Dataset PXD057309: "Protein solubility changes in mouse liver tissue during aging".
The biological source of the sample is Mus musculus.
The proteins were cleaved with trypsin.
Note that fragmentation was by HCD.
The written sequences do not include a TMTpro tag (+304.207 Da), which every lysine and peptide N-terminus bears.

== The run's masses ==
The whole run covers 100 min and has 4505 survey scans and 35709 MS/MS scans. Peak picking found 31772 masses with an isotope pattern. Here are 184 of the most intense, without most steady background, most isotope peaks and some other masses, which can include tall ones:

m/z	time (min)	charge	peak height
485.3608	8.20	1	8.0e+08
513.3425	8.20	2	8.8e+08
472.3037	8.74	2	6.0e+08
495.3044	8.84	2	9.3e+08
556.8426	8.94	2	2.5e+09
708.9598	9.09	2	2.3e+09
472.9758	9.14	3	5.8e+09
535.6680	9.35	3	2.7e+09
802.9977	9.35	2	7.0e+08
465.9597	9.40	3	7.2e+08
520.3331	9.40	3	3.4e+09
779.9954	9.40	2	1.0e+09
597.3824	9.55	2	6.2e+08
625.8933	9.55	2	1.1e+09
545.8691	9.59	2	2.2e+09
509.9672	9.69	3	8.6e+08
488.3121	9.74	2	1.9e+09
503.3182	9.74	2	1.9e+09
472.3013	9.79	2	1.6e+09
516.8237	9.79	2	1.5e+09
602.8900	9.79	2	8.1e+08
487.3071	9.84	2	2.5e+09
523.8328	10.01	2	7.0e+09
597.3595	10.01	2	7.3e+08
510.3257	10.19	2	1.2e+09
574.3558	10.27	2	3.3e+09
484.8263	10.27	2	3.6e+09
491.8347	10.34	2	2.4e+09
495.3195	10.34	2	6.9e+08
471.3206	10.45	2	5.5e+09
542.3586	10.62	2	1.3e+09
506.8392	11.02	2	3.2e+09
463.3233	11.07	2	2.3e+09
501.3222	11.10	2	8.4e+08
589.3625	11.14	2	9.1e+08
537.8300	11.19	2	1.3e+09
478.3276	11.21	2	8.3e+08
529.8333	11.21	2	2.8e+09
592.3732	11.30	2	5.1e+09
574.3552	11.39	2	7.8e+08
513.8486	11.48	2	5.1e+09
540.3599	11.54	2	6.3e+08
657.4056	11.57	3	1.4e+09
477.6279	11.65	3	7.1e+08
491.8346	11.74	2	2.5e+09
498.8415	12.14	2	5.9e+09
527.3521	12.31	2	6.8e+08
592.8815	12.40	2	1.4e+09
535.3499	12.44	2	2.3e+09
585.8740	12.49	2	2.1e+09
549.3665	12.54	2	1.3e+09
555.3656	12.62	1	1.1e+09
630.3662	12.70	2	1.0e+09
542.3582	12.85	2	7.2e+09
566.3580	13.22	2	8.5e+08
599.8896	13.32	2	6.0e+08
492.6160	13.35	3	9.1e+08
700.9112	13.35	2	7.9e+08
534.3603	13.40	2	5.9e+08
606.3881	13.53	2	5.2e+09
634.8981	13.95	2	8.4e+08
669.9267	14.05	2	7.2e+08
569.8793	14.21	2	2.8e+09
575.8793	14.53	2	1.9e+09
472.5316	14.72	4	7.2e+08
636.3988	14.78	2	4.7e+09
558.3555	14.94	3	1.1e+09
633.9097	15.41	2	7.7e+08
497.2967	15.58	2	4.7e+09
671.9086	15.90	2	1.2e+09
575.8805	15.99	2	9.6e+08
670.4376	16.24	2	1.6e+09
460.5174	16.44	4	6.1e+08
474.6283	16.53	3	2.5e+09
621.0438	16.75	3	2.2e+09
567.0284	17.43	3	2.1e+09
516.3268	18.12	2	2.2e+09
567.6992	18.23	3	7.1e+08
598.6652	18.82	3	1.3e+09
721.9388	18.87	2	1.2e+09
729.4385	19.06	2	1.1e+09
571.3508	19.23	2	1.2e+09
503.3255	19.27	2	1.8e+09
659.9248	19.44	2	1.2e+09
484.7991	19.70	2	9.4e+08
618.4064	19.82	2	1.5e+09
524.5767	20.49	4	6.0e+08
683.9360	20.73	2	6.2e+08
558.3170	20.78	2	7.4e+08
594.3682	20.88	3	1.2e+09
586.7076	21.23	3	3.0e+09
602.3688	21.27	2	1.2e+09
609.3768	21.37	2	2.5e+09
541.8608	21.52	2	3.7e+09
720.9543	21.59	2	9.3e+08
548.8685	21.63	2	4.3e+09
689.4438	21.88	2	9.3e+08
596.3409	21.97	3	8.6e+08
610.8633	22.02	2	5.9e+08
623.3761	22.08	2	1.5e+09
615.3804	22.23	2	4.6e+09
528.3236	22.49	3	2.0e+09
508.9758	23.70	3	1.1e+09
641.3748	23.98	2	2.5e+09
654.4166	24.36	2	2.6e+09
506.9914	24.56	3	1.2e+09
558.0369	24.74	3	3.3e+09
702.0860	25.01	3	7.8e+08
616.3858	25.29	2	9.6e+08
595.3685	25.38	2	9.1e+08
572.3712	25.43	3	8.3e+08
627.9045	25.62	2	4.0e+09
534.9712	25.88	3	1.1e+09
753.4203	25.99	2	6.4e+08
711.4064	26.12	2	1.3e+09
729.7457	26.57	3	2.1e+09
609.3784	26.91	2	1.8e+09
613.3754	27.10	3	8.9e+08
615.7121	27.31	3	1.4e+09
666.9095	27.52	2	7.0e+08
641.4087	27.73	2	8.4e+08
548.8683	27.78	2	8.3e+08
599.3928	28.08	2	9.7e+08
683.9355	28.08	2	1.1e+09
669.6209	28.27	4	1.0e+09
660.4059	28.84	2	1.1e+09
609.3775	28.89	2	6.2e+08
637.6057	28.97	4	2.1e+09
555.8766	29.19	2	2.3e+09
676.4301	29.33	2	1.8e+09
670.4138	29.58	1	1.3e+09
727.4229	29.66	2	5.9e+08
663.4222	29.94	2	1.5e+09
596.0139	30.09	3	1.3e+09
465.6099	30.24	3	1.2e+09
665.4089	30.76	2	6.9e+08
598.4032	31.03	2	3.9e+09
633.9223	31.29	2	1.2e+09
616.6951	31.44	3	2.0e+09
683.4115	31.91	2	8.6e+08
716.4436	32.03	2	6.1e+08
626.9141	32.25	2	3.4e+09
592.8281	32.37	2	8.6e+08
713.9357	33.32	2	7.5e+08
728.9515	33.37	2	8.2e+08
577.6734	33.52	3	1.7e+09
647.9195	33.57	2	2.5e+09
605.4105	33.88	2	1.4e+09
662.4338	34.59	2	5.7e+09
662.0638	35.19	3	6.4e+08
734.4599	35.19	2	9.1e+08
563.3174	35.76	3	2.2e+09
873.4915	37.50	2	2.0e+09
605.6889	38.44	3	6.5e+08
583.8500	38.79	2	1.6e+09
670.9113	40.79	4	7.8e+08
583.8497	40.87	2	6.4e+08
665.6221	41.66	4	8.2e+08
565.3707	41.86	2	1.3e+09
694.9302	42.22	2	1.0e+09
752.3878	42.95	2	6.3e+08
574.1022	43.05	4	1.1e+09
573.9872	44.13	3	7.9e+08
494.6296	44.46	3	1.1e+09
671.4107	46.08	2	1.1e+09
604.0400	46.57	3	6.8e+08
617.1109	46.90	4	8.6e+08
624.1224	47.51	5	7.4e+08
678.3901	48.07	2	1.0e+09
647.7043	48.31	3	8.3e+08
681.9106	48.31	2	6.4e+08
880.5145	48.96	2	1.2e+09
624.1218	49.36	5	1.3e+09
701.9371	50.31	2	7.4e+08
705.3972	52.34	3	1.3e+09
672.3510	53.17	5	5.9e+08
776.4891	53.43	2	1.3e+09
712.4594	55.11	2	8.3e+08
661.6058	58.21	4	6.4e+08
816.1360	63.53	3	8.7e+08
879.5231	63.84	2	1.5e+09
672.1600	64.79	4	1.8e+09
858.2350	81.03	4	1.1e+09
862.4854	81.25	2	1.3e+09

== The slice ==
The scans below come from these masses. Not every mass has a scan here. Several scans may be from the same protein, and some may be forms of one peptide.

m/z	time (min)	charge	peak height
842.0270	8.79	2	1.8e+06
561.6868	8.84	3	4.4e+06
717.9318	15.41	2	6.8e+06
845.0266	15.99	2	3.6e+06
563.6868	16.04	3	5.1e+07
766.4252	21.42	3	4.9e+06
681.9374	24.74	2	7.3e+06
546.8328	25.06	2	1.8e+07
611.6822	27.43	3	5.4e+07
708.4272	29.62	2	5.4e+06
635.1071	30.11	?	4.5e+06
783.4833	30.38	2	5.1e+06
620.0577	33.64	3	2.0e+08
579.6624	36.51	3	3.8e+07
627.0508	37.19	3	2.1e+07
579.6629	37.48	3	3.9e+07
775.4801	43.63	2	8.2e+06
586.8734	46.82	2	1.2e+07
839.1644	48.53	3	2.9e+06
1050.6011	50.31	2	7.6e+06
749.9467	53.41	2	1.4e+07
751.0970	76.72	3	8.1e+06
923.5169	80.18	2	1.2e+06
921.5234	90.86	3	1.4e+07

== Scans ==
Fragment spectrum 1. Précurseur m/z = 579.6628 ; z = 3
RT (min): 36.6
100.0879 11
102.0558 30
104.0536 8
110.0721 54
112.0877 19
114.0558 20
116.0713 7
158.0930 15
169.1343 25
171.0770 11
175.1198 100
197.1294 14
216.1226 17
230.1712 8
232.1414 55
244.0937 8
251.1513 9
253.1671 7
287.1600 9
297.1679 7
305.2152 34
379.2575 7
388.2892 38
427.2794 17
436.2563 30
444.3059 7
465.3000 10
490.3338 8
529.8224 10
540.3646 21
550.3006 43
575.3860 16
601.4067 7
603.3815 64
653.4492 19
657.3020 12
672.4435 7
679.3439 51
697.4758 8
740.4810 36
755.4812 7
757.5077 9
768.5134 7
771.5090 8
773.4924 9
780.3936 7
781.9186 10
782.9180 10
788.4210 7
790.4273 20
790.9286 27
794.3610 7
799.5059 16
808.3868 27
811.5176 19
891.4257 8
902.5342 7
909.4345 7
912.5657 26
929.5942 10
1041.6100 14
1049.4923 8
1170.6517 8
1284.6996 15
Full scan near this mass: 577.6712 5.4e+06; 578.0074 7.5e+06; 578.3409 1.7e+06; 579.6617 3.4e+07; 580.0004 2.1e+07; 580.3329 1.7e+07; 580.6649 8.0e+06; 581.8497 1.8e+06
Peak identities:
| m/z | ion |
|---|---|
| 102.06 | imm E |
| 104.05 | imm M |
| 112.09 | imm R-NH3 |
| 158.09 | y1-NH3 |
| 175.12 | y1 |
| 244.09 | internal NE |
| 305.22 | intact tag |
| 379.26 | y6^2 |
| 427.28 | y3-NH3 |
| 436.26 | b1 |
| 444.31 | y3 |
| 465.30 | y8^2 |
| 529.82 | y9^2 |
| 540.36 | y4-NH3 |
| 550.30 | b2 |
| 653.45 | y5-NH3 |
| 679.34 | b3 |
| 740.48 | y6-NH3 |
| 757.51 | y6 |
| 780.39 | a4 |
| 808.39 | b4 |
| 811.52 | y7-NH3 |
| 891.43 | b5-H2O |
| 909.43 | b5 |
| 912.57 | y8-NH3 |
| 929.59 | y8 |
| 1041.61 | y9-NH3 |
| 1049.49 | b7-H2O |
| 1170.65 | y10-NH3 |
| 1284.70 | y11-NH3 |
Best match: MNEETASLLLRR - confident, 99%
From: Carboxylesterase 1C (Ces1c, P23953)

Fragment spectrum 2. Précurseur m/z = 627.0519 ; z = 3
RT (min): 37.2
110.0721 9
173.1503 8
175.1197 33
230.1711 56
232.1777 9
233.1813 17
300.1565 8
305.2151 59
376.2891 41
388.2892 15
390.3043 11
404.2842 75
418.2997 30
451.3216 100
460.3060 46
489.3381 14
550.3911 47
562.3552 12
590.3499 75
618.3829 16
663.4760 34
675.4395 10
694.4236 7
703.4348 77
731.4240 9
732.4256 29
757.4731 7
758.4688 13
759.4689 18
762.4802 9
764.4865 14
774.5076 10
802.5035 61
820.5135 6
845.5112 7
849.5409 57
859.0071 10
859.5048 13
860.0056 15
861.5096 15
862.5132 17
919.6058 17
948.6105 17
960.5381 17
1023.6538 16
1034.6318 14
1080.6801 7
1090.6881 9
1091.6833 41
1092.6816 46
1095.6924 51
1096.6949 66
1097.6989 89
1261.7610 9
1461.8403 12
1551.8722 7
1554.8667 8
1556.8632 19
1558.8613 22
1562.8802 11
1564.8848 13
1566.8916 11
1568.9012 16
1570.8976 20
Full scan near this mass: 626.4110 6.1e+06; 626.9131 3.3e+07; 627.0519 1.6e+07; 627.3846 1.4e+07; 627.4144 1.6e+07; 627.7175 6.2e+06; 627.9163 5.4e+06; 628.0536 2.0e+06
Peak identities:
| m/z | ion |
|---|---|
| 175.12 | y1 |
| 305.22 | intact tag |
| 390.30 | a1 |
| 418.30 | b1 |
| 460.31 | y5^2 |
| 489.34 | b2 |
| 618.38 | b3 |
| 731.42 | y10^2 |
| 732.43 | b4 |
| 845.51 | b5 |
| 919.61 | y5 |
| 960.54 | b6 |
| 1034.63 | y6 |
| 1261.76 | y8 |
| 1461.84 | y10 |
Best match: LAENIDAQLKR - confident, 99%
From: Nuclear pore glycoprotein p62 (Nup62, Q63850)

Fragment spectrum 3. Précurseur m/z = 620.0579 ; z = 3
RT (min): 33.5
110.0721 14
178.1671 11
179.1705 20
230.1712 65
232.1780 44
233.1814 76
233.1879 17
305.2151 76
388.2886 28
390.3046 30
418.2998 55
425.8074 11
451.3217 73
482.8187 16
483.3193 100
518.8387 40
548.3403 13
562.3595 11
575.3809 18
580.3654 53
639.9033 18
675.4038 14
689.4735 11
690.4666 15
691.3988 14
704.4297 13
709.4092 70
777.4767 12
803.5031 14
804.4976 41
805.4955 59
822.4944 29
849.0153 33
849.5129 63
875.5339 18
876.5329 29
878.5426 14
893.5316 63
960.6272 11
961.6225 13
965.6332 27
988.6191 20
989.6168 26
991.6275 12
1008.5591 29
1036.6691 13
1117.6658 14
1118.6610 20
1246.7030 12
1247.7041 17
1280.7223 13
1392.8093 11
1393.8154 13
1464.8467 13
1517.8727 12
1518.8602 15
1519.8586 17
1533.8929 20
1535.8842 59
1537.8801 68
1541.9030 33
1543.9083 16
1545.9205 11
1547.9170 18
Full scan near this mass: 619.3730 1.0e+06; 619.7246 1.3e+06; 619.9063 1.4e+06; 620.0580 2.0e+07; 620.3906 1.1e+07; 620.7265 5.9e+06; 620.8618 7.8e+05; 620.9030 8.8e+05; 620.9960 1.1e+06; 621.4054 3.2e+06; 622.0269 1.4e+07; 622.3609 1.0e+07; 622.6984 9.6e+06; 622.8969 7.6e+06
Peak identities:
| m/z | ion |
|---|---|
| 305.22 | intact tag |
| 390.30 | a1 |
| 418.30 | b1 |
| 425.81 | b2^2 |
| 451.32 | y1 |
| 483.32 | b3^2 |
| 518.84 | b4^2 |
| 562.36 | y2-H2O |
| 575.38 | b5^2 |
| 580.37 | y2 |
| 639.90 | b6^2 |
| 691.40 | y3-H2O |
| 704.43 | b7^2 |
| 709.41 | y3 |
| 822.49 | y4 |
| 893.53 | y5 |
| 965.63 | b3 |
| 1008.56 | y6 |
| 1036.67 | b4 |
Best match: LKDAIEEK - confident, 99%
From: Unconventional myosin-Ib (Myo1b, P46735)

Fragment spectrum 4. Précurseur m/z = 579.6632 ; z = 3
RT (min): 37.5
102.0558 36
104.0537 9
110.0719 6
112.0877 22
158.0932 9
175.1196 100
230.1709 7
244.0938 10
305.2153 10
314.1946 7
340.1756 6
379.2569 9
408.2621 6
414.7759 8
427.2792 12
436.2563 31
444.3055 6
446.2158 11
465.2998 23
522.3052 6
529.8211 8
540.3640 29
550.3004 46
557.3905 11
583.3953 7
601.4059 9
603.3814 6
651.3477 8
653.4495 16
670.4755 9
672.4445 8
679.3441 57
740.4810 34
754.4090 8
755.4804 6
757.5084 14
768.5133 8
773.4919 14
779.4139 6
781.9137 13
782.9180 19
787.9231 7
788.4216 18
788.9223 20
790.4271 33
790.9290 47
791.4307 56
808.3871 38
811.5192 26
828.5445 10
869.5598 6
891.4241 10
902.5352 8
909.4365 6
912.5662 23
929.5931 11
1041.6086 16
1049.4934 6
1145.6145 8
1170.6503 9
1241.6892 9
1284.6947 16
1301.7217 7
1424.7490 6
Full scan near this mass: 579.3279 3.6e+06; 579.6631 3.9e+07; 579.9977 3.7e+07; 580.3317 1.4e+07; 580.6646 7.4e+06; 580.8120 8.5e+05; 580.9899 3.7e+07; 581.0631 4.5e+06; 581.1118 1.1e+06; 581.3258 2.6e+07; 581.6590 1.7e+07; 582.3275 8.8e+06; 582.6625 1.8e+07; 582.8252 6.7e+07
Same precursor as scan 1. The peaks in common include scan 1's b5, y1, y3, y6, y6^2, y8, y8^2 and y9^2.
Peak identities:
| m/z | ion |
|---|---|
| 102.06 | imm E |
| 104.05 | imm M |
| 112.09 | imm R-NH3 |
| 158.09 | y1-NH3 |
| 175.12 | y1 |
| 244.09 | internal NE |
| 305.22 | intact tag |
| 314.19 | y2-NH3 |
| 379.26 | y6^2 |
| 408.26 | a1 |
| 414.78 | y7^2 |
| 427.28 | y3-NH3 |
| 436.26 | b1 |
| 444.31 | y3 |
| 465.30 | y8^2 |
| 522.31 | a2 |
| 529.82 | y9^2 |
| 540.36 | y4-NH3 |
| 550.30 | b2 |
| 557.39 | y4 |
| 651.35 | a3 |
| 653.45 | y5-NH3 |
| 670.48 | y5 |
| 679.34 | b3 |
| 740.48 | y6-NH3 |
| 757.51 | y6 |
| 808.39 | b4 |
| 811.52 | y7-NH3 |
| 828.54 | y7 |
| 891.42 | b5-H2O |
| 909.44 | b5 |
| 912.57 | y8-NH3 |
| 929.59 | y8 |
| 1041.61 | y9-NH3 |
| 1049.49 | b7-H2O |
| 1170.65 | y10-NH3 |
| 1284.69 | y11-NH3 |
| 1301.72 | y11 |
Best match: MNEETASLLLRR - confident, 99%
From: Carboxylesterase 1C (Ces1c, P23953)

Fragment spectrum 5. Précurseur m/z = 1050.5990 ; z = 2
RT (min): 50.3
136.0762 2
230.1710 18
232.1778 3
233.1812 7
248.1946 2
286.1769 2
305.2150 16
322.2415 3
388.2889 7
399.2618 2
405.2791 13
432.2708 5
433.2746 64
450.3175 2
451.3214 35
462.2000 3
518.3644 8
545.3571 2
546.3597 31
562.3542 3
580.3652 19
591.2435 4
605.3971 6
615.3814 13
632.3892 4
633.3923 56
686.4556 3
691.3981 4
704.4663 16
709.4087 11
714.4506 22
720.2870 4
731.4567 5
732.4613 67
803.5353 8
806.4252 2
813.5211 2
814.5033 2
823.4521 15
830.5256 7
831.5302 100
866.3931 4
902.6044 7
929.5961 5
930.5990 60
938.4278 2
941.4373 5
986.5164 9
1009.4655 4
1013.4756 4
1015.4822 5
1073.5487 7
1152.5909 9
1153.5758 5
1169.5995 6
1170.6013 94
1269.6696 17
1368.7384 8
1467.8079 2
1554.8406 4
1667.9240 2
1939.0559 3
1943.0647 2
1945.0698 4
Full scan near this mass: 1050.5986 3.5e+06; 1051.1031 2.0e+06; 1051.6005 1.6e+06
Peak identities:
| m/z | ion |
|---|---|
| 136.08 | imm Y |
| 286.18 | internal SVV |
| 305.22 | intact tag |
| 399.26 | internal LSVV |
| 405.28 | a1 |
| 433.27 | b1 |
| 451.32 | y1 |
| 462.20 | internal PSYN |
| 518.36 | a2 |
| 546.36 | b2 |
| 562.35 | y2-H2O |
| 580.37 | y2 |
| 591.24 | internal PSYNE |
| 605.40 | a3 |
| 615.38 | b3-H2O |
| 633.39 | b3 |
| 691.40 | y3-H2O |
| 704.47 | a4 |
| 709.41 | y3 |
| 714.45 | b4-H2O |
| 720.29 | internal PSYNEE |
| 732.46 | b4 |
| 803.54 | a5 |
| 806.43 | y4-NH3 |
| 813.52 | b5-H2O |
| 814.50 | b5-NH3 |
| 823.45 | y4 |
| 831.53 | b5 |
| 902.60 | a6 |
| 930.60 | b6 |
| 986.52 | y5 |
| 1073.55 | y6 |
| 1152.59 | y7-H2O |
| 1153.58 | y7-NH3 |
| 1170.60 | y7 |
| 1269.67 | y8 |
| 1368.74 | y9 |
| 1467.81 | y10 |
| 1554.84 | y11 |
| 1667.92 | y12 |
Best match: QLSVVVPSYNEEK - confident, 99%
From: Dolichyl-phosphate beta-glucosyltransferase (Alg5, Q9DB25)

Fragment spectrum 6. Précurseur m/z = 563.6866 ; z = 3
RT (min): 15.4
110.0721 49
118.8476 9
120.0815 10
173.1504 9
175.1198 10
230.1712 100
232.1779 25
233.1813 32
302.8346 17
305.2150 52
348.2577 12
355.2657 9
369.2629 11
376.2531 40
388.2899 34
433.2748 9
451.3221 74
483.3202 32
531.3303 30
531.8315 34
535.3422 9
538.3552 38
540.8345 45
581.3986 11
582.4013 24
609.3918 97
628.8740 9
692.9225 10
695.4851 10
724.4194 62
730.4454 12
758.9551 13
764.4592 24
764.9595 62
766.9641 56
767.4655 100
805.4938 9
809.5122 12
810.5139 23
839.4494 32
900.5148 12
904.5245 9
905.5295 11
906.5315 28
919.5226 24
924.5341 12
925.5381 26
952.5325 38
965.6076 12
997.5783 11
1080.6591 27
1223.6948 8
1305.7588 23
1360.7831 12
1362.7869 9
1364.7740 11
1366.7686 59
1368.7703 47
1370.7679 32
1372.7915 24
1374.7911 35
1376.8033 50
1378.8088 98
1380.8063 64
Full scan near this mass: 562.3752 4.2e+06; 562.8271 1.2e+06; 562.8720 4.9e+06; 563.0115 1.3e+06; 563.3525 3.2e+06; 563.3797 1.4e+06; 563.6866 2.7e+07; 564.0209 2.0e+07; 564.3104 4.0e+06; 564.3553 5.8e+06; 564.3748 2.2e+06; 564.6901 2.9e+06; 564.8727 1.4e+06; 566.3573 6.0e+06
Peak identities:
| m/z | ion |
|---|---|
| 305.22 | intact tag |
| 369.26 | b1^2 |
| 451.32 | y1 |
| 483.32 | b3^2 |
| 531.83 | b4-H2O^2 |
| 538.36 | y2 |
| 540.83 | b4^2 |
| 609.39 | y3 |
| 724.42 | y4 |
| 839.45 | y5 |
| 952.53 | y6 |
| 1080.66 | b4 |
Best match: KLDDASK - confident, 99%
From: Protein transport protein Sec31A (Sec31a, Q3UPL0)

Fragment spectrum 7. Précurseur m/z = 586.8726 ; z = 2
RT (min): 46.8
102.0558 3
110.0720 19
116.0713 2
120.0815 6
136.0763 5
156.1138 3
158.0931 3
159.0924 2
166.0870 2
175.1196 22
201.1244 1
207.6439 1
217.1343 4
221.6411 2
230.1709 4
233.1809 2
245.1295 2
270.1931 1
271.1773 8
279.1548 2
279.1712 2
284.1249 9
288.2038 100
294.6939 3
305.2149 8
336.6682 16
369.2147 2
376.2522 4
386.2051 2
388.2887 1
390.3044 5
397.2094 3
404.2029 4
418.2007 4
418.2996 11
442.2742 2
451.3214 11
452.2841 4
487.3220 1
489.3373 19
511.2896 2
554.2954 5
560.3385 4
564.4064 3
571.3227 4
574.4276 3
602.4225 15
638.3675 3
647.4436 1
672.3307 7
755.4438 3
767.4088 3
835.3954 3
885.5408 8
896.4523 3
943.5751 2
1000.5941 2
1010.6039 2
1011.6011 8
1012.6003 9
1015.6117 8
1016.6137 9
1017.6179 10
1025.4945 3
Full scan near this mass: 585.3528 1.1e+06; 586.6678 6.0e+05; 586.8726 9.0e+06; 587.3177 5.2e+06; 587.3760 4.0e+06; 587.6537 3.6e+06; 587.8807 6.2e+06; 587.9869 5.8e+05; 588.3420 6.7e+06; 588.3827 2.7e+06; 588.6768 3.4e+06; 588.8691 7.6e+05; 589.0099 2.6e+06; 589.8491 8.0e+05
Peak identities:
| m/z | ion |
|---|---|
| 158.09 | y1-NH3 |
| 175.12 | y1 |
| 270.19 | y2-H2O |
| 271.18 | y2-NH3 |
| 284.12 | internal PAD |
| 288.20 | y2 |
| 305.21 | intact tag |
| 386.21 | y3-NH3 |
| 390.30 | a1 |
| 397.21 | internal LPAD |
| 418.30 | b1 |
| 489.34 | b2 |
| 554.30 | y5-NH3 |
| 571.32 | y5 |
| 574.43 | a3 |
| 602.42 | b3 |
| 755.44 | y7 |
| 885.54 | b6 |
Best match: LALPADIR - confident, 99%
From: N-alpha-acetyltransferase 25, NatB auxiliary subunit (Naa25, Q8BWZ3)

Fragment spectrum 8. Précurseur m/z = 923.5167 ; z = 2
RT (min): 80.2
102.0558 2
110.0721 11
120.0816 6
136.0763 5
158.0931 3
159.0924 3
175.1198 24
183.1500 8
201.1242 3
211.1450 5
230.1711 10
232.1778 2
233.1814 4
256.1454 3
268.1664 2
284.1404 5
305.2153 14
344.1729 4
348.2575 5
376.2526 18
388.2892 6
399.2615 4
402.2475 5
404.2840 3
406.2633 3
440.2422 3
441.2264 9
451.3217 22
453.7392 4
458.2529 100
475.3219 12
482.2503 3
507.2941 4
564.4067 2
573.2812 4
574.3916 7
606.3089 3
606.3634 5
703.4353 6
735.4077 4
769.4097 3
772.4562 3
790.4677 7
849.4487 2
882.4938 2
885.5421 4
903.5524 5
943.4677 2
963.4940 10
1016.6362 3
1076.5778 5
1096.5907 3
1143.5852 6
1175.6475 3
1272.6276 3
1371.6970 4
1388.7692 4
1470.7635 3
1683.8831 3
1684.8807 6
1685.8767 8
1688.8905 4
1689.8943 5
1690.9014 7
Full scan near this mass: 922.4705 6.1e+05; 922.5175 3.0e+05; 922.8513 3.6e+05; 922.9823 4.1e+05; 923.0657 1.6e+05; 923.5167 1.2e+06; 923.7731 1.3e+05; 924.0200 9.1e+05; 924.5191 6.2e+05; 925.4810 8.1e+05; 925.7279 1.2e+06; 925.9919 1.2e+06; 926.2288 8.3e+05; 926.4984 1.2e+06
Peak identities:
| m/z | ion |
|---|---|
| 102.06 | imm E |
| 158.09 | y1-NH3 |
| 159.09 | imm W |
| 175.12 | y1 |
| 201.12 | internal SL |
| 256.15 | internal PW-CO |
| 284.14 | internal PW |
| 305.22 | intact tag |
| 344.17 | y2-NH3 |
| 348.26 | a1 |
| 376.25 | b1 |
| 440.24 | y3-H2O |
| 441.23 | y3-NH3 |
| 458.25 | y3 |
| 475.32 | b2 |
| 573.28 | y4 |
| 574.39 | b3 |
| 703.44 | b4 |
| 772.46 | b5-H2O |
| 790.47 | b5 |
| 885.54 | b6-H2O |
| 903.55 | b6 |
| 943.47 | y7 |
| 1016.64 | b7 |
| 1143.59 | y9 |
| 1272.63 | y10 |
| 1371.70 | y11 |
| 1388.77 | b10 |
| 1470.76 | y12 |
Best match: AVVESLLQEDPWR - fairly confident, 90%
From: Hepatocyte nuclear factor 1-alpha (Hnf1a, P22361)

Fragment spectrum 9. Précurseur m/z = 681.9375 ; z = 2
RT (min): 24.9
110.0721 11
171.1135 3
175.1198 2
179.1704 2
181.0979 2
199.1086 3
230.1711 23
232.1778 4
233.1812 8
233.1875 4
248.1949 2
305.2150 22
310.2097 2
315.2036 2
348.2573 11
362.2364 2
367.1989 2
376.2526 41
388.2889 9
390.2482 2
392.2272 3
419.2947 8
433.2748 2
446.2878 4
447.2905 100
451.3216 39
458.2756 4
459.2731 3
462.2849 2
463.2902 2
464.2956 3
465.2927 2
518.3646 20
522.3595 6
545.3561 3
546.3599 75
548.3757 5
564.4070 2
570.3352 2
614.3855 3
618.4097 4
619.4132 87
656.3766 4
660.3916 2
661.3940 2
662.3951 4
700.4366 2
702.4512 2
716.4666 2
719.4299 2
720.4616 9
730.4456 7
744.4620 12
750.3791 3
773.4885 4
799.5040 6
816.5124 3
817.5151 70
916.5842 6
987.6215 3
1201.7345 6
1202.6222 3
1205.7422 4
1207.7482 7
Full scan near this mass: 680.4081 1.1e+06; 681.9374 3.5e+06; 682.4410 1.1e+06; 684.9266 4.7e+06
Peak identities:
| m/z | ion |
|---|---|
| 171.11 | internal AV |
| 181.10 | internal PT-H2O |
| 199.11 | internal PT |
| 305.22 | intact tag |
| 348.26 | a1 |
| 367.20 | internal PTPA |
| 376.25 | b1 |
| 419.29 | a2 |
| 447.29 | b2 |
| 451.32 | y1 |
| 518.36 | a3 |
| 522.36 | y2 |
| 546.36 | b3 |
| 619.41 | y3 |
| 702.45 | y4-H2O |
| 716.47 | a5 |
| 720.46 | y4 |
| 744.46 | b5 |
| 799.50 | y5-H2O |
| 817.52 | y5 |
| 916.58 | y6 |
| 987.62 | y7 |
Best match: AAVPTPAK - confident, 99%
From: Nucleolin (Ncl, P09405)

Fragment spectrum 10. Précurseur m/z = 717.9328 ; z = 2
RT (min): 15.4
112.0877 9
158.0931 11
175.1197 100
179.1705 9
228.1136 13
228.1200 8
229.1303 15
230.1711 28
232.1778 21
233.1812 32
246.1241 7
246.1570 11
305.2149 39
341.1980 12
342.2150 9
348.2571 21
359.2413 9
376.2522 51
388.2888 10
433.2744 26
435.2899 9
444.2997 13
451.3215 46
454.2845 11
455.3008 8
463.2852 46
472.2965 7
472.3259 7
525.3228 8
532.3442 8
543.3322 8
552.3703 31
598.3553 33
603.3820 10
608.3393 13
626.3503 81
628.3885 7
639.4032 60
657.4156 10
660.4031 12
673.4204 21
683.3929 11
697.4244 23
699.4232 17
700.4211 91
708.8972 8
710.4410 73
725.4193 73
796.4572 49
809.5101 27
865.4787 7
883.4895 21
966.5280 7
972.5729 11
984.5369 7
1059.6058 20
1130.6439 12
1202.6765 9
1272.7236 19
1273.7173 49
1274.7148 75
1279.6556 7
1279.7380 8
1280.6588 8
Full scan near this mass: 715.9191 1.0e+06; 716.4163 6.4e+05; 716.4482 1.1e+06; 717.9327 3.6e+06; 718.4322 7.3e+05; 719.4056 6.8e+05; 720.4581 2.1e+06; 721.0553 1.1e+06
Peak identities:
| m/z | ion |
|---|---|
| 305.21 | intact tag |
| 348.26 | a1 |
| 376.25 | b1 |
| 435.29 | a2 |
| 451.32 | y1 |
| 463.29 | b2 |
| 552.37 | y2 |
| 598.36 | a3 |
| 608.34 | b3-H2O |
| 626.35 | b3 |
| 639.40 | y3 |
| 697.42 | a4 |
| 710.44 | y4 |
| 725.42 | b4 |
| 796.46 | b5 |
| 809.51 | y5 |
| 865.48 | b6-H2O |
| 883.49 | b6 |
| 966.53 | b7-H2O |
| 972.57 | y6 |
| 984.54 | b7 |
| 1059.61 | y7 |
Best match: ASYVASTK - confident, 99%
From: Catenin alpha-1 (Ctnna1, P26231) (or a close relative)

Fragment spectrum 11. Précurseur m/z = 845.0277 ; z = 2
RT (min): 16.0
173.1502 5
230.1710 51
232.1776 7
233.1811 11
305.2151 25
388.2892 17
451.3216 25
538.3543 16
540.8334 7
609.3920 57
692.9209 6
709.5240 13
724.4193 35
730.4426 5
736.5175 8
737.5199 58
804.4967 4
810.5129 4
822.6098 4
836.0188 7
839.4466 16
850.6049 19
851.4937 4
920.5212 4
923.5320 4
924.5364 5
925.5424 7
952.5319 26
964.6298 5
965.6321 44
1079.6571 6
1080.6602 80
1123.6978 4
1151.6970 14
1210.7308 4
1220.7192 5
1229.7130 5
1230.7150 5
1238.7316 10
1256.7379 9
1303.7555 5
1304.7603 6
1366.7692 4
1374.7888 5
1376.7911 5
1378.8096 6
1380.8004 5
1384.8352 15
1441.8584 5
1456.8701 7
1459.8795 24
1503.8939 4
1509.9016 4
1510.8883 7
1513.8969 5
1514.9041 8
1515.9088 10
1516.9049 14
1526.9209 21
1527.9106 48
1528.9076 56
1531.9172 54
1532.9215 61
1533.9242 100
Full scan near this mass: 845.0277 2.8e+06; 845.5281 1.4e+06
The same neutral mass as scan 6, at another charge. The peaks in common include scan 6's b4, b4^2, y1, y2, y3, y4, y5 and y6.
Peak identities:
| m/z | ion |
|---|---|
| 305.22 | intact tag |
| 451.32 | y1 |
| 538.35 | y2 |
| 540.83 | b4^2 |
| 609.39 | y3 |
| 709.52 | a1 |
| 724.42 | y4 |
| 737.52 | b1 |
| 822.61 | a2 |
| 836.02 | prec-H2O^2 |
| 839.45 | y5 |
| 850.60 | b2 |
| 952.53 | y6 |
| 965.63 | b3 |
| 1080.66 | b4 |
| 1123.70 | a5 |
| 1151.70 | b5 |
| 1210.73 | a6 |
| 1220.72 | b6-H2O |
| 1238.73 | b6 |
Best match: KLDDASK - confident, 99%
From: Protein transport protein Sec31A (Sec31a, Q3UPL0)

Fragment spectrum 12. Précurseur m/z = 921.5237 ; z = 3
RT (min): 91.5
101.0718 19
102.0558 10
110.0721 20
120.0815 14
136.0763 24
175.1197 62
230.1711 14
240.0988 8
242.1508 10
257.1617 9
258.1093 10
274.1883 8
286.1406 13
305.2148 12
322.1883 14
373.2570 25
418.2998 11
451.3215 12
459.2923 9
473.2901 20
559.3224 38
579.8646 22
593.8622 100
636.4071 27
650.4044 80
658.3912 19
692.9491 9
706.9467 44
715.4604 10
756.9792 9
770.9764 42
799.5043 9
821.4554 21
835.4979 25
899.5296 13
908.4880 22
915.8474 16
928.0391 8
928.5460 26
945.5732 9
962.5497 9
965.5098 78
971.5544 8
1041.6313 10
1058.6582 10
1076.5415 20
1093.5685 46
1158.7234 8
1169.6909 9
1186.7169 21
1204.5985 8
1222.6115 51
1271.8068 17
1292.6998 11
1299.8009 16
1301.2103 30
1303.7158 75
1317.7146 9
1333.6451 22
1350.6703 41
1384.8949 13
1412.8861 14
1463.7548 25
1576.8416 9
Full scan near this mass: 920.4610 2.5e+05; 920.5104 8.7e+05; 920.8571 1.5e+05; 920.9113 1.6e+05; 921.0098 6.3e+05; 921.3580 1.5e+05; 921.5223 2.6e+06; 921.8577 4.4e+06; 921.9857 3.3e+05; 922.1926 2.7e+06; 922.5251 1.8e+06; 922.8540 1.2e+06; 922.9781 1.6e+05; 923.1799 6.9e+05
Peak identities:
| m/z | ion |
|---|---|
| 101.07 | imm Q |
| 102.06 | imm E |
| 136.08 | imm Y |
| 175.12 | y1 |
| 240.10 | internal QE-H2O |
| 242.15 | internal LQ |
| 257.16 | y2-NH3 |
| 258.11 | internal QE |
| 274.19 | y2 |
| 286.14 | internal VGE |
| 305.21 | intact tag |
| 373.26 | y3 |
| 418.30 | b1 |
| 473.29 | b5^2 |
| 559.32 | y5 |
| 593.86 | b7^2 |
| 650.40 | b8^2 |
| 658.39 | y6 |
| 706.95 | b9^2 |
| 770.98 | b10^2 |
| 799.50 | b4-NH3 |
| 821.46 | y7 |
| 835.50 | b11^2 |
| 899.53 | b12^2 |
| 908.49 | y8 |
| 915.85 | prec-NH3^3 |
| 928.04 | b13^2 |
| 928.55 | b5-NH3 |
| 945.57 | b5 |
| 962.55 | b14-H2O^2 |
| 965.51 | y9 |
| 971.55 | b14^2 |
| 1041.63 | b6-NH3 |
| 1058.66 | b6 |
| 1076.54 | y10-NH3 |
| 1093.57 | y10 |
| 1158.72 | a7 |
| 1169.69 | b7-NH3 |
| 1186.72 | b7 |
| 1204.60 | y11-H2O |
| 1222.61 | y11 |
| 1271.81 | a8 |
| 1299.80 | b8 |
| 1333.65 | y12-NH3 |
| 1350.67 | y12 |
| 1384.89 | a9 |
| 1412.89 | b9 |
| 1463.75 | y13 |
| 1576.84 | y14 |
Best match: LLREELQLLQEQGSYVGEVVR - confident, 99%
From: 26S proteasome regulatory subunit 8 (Psmc5, P62196)

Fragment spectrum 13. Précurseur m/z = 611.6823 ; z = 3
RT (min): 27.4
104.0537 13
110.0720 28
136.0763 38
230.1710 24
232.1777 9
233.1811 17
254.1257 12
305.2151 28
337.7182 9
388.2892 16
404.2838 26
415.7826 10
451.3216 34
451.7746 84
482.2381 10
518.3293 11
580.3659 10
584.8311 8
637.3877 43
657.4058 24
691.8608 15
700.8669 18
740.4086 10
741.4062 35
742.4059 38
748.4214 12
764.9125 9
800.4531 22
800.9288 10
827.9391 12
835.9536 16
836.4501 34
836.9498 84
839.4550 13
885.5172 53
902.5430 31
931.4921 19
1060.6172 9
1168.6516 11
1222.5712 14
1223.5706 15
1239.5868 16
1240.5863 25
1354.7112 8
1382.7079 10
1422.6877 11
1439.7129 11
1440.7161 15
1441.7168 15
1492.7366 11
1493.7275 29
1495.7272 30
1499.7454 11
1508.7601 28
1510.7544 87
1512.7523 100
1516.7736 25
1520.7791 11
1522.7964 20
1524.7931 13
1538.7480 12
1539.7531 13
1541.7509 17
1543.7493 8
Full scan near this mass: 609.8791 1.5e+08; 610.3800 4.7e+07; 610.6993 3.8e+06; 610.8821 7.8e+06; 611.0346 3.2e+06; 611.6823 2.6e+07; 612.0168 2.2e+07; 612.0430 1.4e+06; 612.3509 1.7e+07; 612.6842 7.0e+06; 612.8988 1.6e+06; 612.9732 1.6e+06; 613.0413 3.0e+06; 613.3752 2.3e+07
Peak identities:
| m/z | ion |
|---|---|
| 104.05 | imm M |
| 136.08 | imm Y |
| 305.22 | intact tag |
| 337.72 | b3^2 |
| 404.28 | b1 |
| 451.32 | y1 |
| 451.77 | b5^2 |
| 518.33 | b2 |
| 580.37 | y2 |
| 637.39 | y3 |
| 657.41 | b3-NH3 |
| 691.86 | b9^2 |
| 800.45 | y4 |
| 885.52 | b5-NH3 |
| 902.54 | b5 |
| 931.49 | y5 |
| 1354.71 | a9 |
| 1382.71 | b9 |
Best match: VNRLDMYGEK - confident, 99%
From: AP-3 complex subunit mu-1 (Ap3m1, Q9JKC8) (or a close relative)

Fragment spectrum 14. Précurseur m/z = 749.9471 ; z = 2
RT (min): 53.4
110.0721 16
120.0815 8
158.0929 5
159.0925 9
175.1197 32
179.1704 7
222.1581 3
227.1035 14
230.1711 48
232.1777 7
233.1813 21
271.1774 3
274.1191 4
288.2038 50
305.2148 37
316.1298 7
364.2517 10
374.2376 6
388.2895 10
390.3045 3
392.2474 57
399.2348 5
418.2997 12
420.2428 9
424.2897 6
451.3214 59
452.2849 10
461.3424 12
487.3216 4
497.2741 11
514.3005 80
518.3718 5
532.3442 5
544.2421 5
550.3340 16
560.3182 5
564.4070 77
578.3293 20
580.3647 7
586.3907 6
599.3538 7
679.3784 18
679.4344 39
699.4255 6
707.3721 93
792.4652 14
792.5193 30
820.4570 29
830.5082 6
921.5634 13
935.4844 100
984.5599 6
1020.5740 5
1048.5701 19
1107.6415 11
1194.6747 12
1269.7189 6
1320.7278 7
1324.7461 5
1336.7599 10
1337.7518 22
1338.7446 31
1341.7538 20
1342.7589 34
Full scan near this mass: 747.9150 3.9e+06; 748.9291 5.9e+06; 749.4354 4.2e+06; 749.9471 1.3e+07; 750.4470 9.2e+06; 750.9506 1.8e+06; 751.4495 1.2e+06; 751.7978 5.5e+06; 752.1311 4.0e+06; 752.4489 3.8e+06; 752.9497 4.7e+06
Peak identities:
| m/z | ion |
|---|---|
| 159.09 | imm W |
| 305.21 | intact tag |
| 316.13 | internal WE |
| 364.25 | a1 |
| 392.25 | b1 |
| 451.32 | y1 |
| 544.24 | internal WEID |
| 550.33 | a2 |
| 560.32 | b2-H2O |
| 564.41 | y2 |
| 578.33 | b2 |
| 679.38 | a3 |
| 679.43 | y3 |
| 707.37 | b3 |
| 792.47 | a4 |
| 792.52 | y4 |
| 820.46 | b4 |
| 921.56 | y5 |
| 935.48 | b5 |
| 1020.57 | a6 |
| 1048.57 | b6 |
| 1107.64 | y6 |
Best match: SWEIDLK - confident, 99%
From: Tyrosine aminotransferase (Tat, Q8QZR1)

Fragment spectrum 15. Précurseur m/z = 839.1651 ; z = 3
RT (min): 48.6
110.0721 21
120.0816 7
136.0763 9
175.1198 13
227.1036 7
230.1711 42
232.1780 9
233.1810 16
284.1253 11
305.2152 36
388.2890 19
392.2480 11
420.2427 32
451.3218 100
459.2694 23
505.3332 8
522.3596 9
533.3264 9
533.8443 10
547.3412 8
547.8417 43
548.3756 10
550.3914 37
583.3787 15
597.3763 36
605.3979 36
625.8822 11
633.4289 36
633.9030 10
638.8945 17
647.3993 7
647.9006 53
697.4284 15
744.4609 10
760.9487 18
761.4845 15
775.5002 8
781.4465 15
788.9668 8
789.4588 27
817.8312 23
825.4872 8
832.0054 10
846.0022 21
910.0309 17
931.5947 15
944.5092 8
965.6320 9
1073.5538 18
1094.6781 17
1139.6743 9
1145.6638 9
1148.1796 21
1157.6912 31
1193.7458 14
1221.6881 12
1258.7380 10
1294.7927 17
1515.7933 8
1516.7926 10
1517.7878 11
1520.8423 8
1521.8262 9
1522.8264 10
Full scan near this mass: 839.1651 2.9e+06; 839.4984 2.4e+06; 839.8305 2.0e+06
Peak identities:
| m/z | ion |
|---|---|
| 227.10 | internal PE |
| 284.13 | internal PEG |
| 305.22 | intact tag |
| 392.25 | a1 |
| 420.24 | b1 |
| 451.32 | y1 |
| 505.33 | a2 |
| 533.33 | b2 |
| 547.84 | b4^2 |
| 550.39 | y2 |
| 597.38 | b5^2 |
| 633.43 | y3-CH4SO |
| 638.89 | b6-H2O^2 |
| 647.90 | b6^2 |
| 697.43 | y3 |
| 760.95 | b8^2 |
| 761.48 | y4-CH4SO |
| 789.46 | b9^2 |
| 817.83 | prec-CH4SO^3 |
| 825.49 | y4 |
| 846.00 | b10^2 |
| 910.03 | b11^2 |
| 931.59 | y6-CH4SO |
| 965.63 | b3 |
| 1094.68 | b4 |
| 1157.69 | y8-CH4SO |
| 1193.75 | b5 |
| 1221.69 | y8 |
| 1258.74 | y9-CH4SO |
| 1294.79 | b6 |
Best match: DLKEVTPEGLQM(ox)VK - confident, 99%
From: Bifunctional phosphoribosylaminoimidazole carboxylase/phosphoribosylaminoimidazole succinocarboxamide synthetase (Paics, Q9DCL9)

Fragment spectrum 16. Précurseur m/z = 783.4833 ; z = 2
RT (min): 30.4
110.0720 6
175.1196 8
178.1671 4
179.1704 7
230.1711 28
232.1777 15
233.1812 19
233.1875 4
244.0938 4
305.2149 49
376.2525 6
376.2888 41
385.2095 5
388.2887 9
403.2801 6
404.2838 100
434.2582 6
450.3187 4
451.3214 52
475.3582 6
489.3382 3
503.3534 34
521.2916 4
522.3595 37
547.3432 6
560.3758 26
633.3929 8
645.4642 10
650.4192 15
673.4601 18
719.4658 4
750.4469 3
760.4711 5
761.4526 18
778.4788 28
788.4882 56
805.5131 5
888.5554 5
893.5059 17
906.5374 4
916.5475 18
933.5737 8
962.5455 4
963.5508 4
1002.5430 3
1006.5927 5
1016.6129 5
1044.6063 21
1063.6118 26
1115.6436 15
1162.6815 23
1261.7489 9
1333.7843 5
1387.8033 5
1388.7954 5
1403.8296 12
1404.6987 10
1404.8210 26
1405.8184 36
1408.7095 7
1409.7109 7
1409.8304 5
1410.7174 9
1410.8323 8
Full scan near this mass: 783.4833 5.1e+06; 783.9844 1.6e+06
Peak identities:
| m/z | ion |
|---|---|
| 244.09 | internal DQ |
| 305.21 | intact tag |
| 376.29 | a1 |
| 385.21 | internal VGLD |
| 404.28 | b1 |
| 451.32 | y1 |
| 475.36 | a2 |
| 503.35 | b2 |
| 522.36 | y2 |
| 560.38 | b3 |
| 633.39 | y3-NH3 |
| 645.46 | a4 |
| 650.42 | y3 |
| 673.46 | b4 |
| 760.47 | y4-H2O |
| 761.45 | y4-NH3 |
| 778.48 | y4 |
| 788.49 | b5 |
| 888.56 | a6 |
| 893.51 | y5 |
| 916.55 | b6 |
| 1006.59 | y6 |
| 1016.61 | a7 |
| 1044.61 | b7 |
| 1063.61 | y7 |
| 1115.64 | b8 |
| 1162.68 | y8 |
Best match: VVGLDQQAK - confident, 99%
From: Mitochondrial ornithine transporter 1 (Slc25a15, Q9WVD5)

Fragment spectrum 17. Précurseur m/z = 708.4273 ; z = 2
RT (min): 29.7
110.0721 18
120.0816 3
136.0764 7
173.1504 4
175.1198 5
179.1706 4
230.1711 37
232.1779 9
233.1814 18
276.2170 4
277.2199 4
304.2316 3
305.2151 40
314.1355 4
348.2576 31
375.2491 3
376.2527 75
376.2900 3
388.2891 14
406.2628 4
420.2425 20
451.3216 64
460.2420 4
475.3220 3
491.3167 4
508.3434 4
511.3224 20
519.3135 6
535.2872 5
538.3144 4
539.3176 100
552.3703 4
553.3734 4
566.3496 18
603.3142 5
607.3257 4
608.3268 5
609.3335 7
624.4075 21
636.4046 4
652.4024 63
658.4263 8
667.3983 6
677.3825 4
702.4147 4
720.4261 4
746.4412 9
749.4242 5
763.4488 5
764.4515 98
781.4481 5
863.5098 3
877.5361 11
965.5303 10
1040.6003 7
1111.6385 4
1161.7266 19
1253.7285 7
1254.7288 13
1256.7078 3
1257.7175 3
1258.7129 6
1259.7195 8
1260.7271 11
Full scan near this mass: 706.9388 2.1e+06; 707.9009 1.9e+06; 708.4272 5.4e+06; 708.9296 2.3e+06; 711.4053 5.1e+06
Peak identities:
| m/z | ion |
|---|---|
| 136.08 | imm Y |
| 305.22 | intact tag |
| 314.14 | internal PTD |
| 348.26 | a1 |
| 376.25 | b1 |
| 451.32 | y1 |
| 511.32 | a2 |
| 539.32 | b2 |
| 566.35 | y2 |
| 624.41 | a3 |
| 652.40 | b3 |
| 667.40 | y3 |
| 746.44 | y4-H2O |
| 764.45 | y4 |
| 877.54 | y5 |
| 965.53 | b6 |
| 1040.60 | y6 |
Best match: AYLPTDK - confident, 99%
From: Ubiquitin-like-conjugating enzyme ATG3 (Atg3, Q9CPX6)

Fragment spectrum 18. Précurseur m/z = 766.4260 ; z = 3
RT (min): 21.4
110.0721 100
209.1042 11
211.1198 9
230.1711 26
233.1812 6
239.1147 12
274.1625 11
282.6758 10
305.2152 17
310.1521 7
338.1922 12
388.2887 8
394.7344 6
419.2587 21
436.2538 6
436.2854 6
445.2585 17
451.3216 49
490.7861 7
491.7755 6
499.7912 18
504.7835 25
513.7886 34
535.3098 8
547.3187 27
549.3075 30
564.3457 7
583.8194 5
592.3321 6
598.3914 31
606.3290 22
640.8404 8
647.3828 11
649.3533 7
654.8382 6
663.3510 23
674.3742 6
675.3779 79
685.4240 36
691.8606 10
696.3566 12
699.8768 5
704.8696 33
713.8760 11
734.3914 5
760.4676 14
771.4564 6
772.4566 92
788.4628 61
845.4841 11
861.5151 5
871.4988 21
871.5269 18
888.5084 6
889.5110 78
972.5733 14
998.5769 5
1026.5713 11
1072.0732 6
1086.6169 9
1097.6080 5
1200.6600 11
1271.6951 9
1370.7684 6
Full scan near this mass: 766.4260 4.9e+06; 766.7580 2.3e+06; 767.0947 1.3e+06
Peak identities:
| m/z | ion |
|---|---|
| 110.07 | imm H |
| 209.10 | internal HA |
| 211.12 | internal TH-CO |
| 239.11 | internal TH |
| 305.22 | intact tag |
| 310.15 | internal THA |
| 419.26 | b1 |
| 451.32 | y1 |
| 504.78 | b6-H2O^2 |
| 513.79 | b6^2 |
| 547.32 | b2 |
| 549.31 | b7^2 |
| 598.39 | y2 |
| 606.33 | b8^2 |
| 647.38 | a3 |
| 654.84 | b9-NH3^2 |
| 663.35 | b9^2 |
| 675.38 | b3 |
| 685.42 | y3 |
| 713.88 | b10^2 |
| 760.47 | a4 |
| 772.46 | y4 |
| 788.46 | b4 |
| 861.52 | a5 |
| 871.50 | b5-H2O |
| 871.53 | y5 |
| 889.51 | b5 |
| 972.57 | y6 |
| 998.58 | a6 |
| 1026.57 | b6 |
| 1086.62 | y7 |
| 1097.61 | b7 |
| 1200.66 | y8 |
| 1271.70 | y9 |
Best match: NQQITHANNTVSSFK - confident, 99%
From: Heat shock protein 105 kDa (Hsph1, Q61699)

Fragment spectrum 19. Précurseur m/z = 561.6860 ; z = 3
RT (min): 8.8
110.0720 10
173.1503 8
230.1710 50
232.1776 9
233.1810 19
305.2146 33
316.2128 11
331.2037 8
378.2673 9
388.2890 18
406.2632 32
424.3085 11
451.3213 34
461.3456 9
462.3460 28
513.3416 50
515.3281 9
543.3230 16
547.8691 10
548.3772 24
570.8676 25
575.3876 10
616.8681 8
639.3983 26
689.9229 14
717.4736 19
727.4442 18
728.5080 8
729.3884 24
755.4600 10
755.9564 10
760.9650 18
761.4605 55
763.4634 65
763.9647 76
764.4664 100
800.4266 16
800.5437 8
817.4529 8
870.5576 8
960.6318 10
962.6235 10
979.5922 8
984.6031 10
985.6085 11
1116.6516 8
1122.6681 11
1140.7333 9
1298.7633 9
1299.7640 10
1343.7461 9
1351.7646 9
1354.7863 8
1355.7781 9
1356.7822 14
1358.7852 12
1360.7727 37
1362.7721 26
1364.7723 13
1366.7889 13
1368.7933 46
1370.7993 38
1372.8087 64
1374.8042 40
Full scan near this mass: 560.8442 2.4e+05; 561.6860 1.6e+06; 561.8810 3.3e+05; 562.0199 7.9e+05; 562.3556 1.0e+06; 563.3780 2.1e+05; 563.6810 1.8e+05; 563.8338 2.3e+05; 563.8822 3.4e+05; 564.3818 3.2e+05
Peak identities:
| m/z | ion |
|---|---|
| 110.07 | imm H |
| 305.21 | intact tag |
| 378.27 | a1 |
| 406.26 | b1 |
| 451.32 | y1 |
| 515.33 | a2 |
| 543.32 | b2 |
| 570.87 | y5^2 |
| 616.87 | b6^2 |
| 639.40 | y6^2 |
| 729.39 | b4 |
| 800.43 | b5 |
| 1140.73 | y5 |
Best match: THGEAKK - confident, 99%
From: Nucleolin (Ncl, P09405)

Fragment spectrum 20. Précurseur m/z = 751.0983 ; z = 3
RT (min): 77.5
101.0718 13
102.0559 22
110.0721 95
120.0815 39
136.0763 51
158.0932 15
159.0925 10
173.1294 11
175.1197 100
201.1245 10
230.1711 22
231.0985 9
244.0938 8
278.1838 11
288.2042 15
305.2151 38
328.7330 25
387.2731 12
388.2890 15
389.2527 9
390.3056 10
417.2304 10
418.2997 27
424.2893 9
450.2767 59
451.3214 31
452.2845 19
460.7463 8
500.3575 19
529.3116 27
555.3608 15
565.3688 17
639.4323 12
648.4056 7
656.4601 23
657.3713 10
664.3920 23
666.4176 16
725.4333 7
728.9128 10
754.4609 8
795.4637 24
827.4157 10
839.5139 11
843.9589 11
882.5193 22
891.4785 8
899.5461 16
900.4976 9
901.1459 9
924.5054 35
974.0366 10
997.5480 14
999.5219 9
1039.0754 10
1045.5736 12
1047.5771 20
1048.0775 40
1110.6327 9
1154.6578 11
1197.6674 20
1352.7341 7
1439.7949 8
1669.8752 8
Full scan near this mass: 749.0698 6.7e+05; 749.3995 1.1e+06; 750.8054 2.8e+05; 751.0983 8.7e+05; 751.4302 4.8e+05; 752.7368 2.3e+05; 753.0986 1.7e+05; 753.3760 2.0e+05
Peak identities:
| m/z | ion |
|---|---|
| 101.07 | imm Q |
| 102.06 | imm E |
| 120.08 | imm F |
| 158.09 | y1-NH3 |
| 173.13 | internal LS-CO |
| 175.12 | y1 |
| 201.12 | internal LS |
| 231.10 | internal TE |
| 244.09 | internal DQ |
| 288.20 | y2 |
| 305.22 | intact tag |
| 328.73 | y5^2 |
| 387.27 | y3 |
| 424.29 | a1 |
| 450.28 | y7^2 |
| 452.28 | b1 |
| 500.36 | y4 |
| 565.37 | b2 |
| 639.43 | y5-NH3 |
| 648.41 | b3-H2O |
| 656.46 | y5 |
| 664.39 | y11^2 |
| 666.42 | b3 |
| 728.91 | y12^2 |
| 754.46 | y6-NH3 |
| 795.46 | b4 |
| 843.96 | y14^2 |
| 882.52 | y7-NH3 |
| 899.55 | y7 |
| 900.50 | y15^2 |
| 924.51 | b5 |
| 974.04 | b14-NH3^2 |
| 997.55 | y8-NH3 |
| 1039.08 | b15^2 |
| 1110.63 | y9-NH3 |
| 1197.67 | y10-NH3 |
| 1352.73 | b9 |
| 1439.79 | y12-NH3 |
| 1669.88 | y14-NH3 |
Best match: FLTEELSLDQDRIVIR - confident, 99%
From: glutathione transferase (Gm20441, G3UYJ7)

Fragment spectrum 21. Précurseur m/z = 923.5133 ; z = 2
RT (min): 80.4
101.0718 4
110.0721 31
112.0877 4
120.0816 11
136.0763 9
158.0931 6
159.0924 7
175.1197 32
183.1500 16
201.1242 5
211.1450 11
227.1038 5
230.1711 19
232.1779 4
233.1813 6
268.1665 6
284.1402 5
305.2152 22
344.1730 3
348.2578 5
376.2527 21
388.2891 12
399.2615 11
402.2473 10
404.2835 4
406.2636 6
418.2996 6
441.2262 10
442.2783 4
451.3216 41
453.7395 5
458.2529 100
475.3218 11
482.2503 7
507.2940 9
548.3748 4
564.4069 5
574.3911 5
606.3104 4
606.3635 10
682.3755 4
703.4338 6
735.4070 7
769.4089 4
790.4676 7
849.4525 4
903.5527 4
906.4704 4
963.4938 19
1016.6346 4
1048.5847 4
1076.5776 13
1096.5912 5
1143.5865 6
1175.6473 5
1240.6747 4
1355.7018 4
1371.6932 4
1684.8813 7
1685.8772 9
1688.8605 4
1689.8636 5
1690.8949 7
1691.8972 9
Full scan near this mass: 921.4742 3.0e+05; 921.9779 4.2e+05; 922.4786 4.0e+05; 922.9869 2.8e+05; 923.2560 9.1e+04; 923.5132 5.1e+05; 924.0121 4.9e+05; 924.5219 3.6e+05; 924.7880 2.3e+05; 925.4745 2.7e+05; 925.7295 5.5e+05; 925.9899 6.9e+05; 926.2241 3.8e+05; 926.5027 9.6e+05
Same precursor as scan 8 and at about the same time. The peaks in common include that scan's b4, b5, b6, b7, y1, y3, y9 and y11.
Peak identities:
| m/z | ion |
|---|---|
| 101.07 | imm Q |
| 112.09 | imm R-NH3 |
| 158.09 | y1-NH3 |
| 159.09 | imm W |
| 175.12 | y1 |
| 305.22 | intact tag |
| 344.17 | y2-NH3 |
| 348.26 | a1 |
| 376.25 | b1 |
| 441.23 | y3-NH3 |
| 458.25 | y3 |
| 475.32 | b2 |
| 574.39 | b3 |
| 703.43 | b4 |
| 790.47 | b5 |
| 903.55 | b6 |
| 1016.63 | b7 |
| 1143.59 | y9 |
| 1371.69 | y11 |
Best match: AVVESLLQEDPWR - confident, 99%
From: Hepatocyte nuclear factor 1-alpha (Hnf1a, P22361)

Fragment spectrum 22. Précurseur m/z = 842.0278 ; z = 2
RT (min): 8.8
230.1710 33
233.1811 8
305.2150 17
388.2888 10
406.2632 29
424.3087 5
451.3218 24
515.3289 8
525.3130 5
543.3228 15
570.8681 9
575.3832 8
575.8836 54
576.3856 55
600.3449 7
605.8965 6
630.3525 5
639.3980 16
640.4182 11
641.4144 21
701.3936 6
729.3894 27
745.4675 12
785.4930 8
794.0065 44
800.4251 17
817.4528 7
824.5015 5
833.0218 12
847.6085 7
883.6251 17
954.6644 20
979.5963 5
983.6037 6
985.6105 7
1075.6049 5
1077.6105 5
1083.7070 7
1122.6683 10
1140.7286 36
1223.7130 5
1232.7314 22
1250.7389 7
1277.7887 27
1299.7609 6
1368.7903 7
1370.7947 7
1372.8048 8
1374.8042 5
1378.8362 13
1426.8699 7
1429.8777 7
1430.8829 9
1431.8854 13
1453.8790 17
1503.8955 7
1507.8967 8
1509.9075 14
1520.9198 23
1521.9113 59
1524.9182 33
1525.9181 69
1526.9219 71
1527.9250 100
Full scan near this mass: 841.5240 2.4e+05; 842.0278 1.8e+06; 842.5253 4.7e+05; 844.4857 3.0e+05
The same neutral mass as scan 19, at another charge and at about the same time. The peaks in common include scan 19's b1, b2, b4, b5, y1, y5, y5^2 and y6^2.
Peak identities:
| m/z | ion |
|---|---|
| 305.22 | intact tag |
| 406.26 | b1 |
| 451.32 | y1 |
| 515.33 | a2 |
| 525.31 | b2-H2O |
| 543.32 | b2 |
| 570.87 | y5^2 |
| 600.34 | b3 |
| 639.40 | y6^2 |
| 701.39 | a4 |
| 729.39 | b4 |
| 800.43 | b5 |
| 833.02 | prec-H2O^2 |
| 883.63 | y2 |
| 954.66 | y3 |
| 1083.71 | y4 |
| 1140.73 | y5 |
| 1232.73 | b6 |
| 1277.79 | y6 |
Best match: THGEAKK - confident, 99%
From: Nucleolin (Ncl, P09405)

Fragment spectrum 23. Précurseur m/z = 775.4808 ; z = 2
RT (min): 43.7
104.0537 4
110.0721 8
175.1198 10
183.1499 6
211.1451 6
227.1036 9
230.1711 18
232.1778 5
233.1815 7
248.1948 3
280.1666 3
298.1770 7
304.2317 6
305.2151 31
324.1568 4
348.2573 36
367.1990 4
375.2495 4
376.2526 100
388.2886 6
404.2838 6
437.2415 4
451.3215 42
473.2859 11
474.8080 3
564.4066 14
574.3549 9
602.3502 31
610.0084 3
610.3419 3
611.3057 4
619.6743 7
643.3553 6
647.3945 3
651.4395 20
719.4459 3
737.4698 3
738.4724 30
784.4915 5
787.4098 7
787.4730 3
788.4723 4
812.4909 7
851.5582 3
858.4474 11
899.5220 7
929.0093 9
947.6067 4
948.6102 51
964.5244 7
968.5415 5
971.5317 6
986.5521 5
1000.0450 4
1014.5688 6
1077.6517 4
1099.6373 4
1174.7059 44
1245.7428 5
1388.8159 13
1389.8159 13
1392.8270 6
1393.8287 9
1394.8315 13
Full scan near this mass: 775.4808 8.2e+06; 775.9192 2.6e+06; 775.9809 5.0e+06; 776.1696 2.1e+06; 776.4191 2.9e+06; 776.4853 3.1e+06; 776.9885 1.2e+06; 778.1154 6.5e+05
Peak identities:
| m/z | ion |
|---|---|
| 183.15 | internal PL-CO |
| 211.15 | internal PL |
| 227.10 | internal PE |
| 280.17 | internal PLS-H2O |
| 298.18 | internal PLS |
| 305.22 | intact tag |
| 324.16 | internal PEP |
| 348.26 | a1 |
| 376.25 | b1 |
| 437.24 | internal PEPL |
| 451.32 | y1 |
| 474.81 | y6^2 |
| 564.41 | y2 |
| 574.35 | a3 |
| 602.35 | b3 |
| 611.31 | internal PEPLSS |
| 651.44 | y3 |
| 738.47 | y4 |
| 784.49 | a5 |
| 812.49 | b5 |
| 851.56 | y5 |
| 899.52 | b6 |
| 948.61 | y6 |
| 968.54 | b7-H2O |
| 986.55 | b7 |
| 1077.65 | y7 |
| 1099.64 | b8 |
| 1174.71 | y8 |
Best match: APEPLSSLK - confident, 99%
From: CCR4-NOT transcription complex subunit 3 (Cnot3, Q8K0V4)

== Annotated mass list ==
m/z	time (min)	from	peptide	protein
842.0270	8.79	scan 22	THGEAKK	Ncl
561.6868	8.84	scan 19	THGEAKK	Ncl
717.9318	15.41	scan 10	ASYVASTK	Ctnna1 (or a close relative)
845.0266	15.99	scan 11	KLDDASK	Sec31a
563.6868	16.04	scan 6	KLDDASK	Sec31a
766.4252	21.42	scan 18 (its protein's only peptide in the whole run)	NQQITHANNTVSSFK	Hsph1 (rests on one peptide)
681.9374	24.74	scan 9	AAVPTPAK	Ncl
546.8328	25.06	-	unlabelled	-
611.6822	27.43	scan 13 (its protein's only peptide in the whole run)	VNRLDMYGEK	Ap3m1 (or a close relative) (rests on one peptide)
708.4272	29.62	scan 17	AYLPTDK	Atg3
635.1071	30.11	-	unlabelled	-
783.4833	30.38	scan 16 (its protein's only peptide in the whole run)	VVGLDQQAK	Slc25a15 (rests on one peptide)
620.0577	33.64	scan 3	LKDAIEEK	Myo1b
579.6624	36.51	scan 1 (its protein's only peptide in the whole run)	MNEETASLLLRR	Ces1c (rests on one peptide)
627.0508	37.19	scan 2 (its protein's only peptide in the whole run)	LAENIDAQLKR	Nup62 (rests on one peptide)
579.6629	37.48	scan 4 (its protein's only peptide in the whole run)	MNEETASLLLRR	Ces1c (rests on one peptide)
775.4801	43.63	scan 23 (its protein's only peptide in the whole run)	APEPLSSLK	Cnot3 (rests on one peptide)
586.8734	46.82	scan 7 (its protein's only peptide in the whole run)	LALPADIR	Naa25 (rests on one peptide)
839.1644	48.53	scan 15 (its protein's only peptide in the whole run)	DLKEVTPEGLQM(ox)VK	Paics (rests on one peptide)
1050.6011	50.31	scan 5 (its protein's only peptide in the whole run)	QLSVVVPSYNEEK	Alg5 (rests on one peptide)
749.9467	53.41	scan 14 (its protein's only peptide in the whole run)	SWEIDLK	Tat (rests on one peptide)
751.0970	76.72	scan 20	FLTEELSLDQDRIVIR	glutathione transferase (G3UYJ7)
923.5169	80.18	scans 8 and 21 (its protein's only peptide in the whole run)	AVVESLLQEDPWR	Hnf1a (rests on one peptide)
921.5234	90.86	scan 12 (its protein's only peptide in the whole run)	LLREELQLLQEQGSYVGEVVR	Psmc5 (rests on one peptide)

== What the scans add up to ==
- Scans 9, 19 and 22: 2 peptides of Nucleolin (Ncl, P09405). These scans cover residues 10-16 and 72-79 of its 707 residues.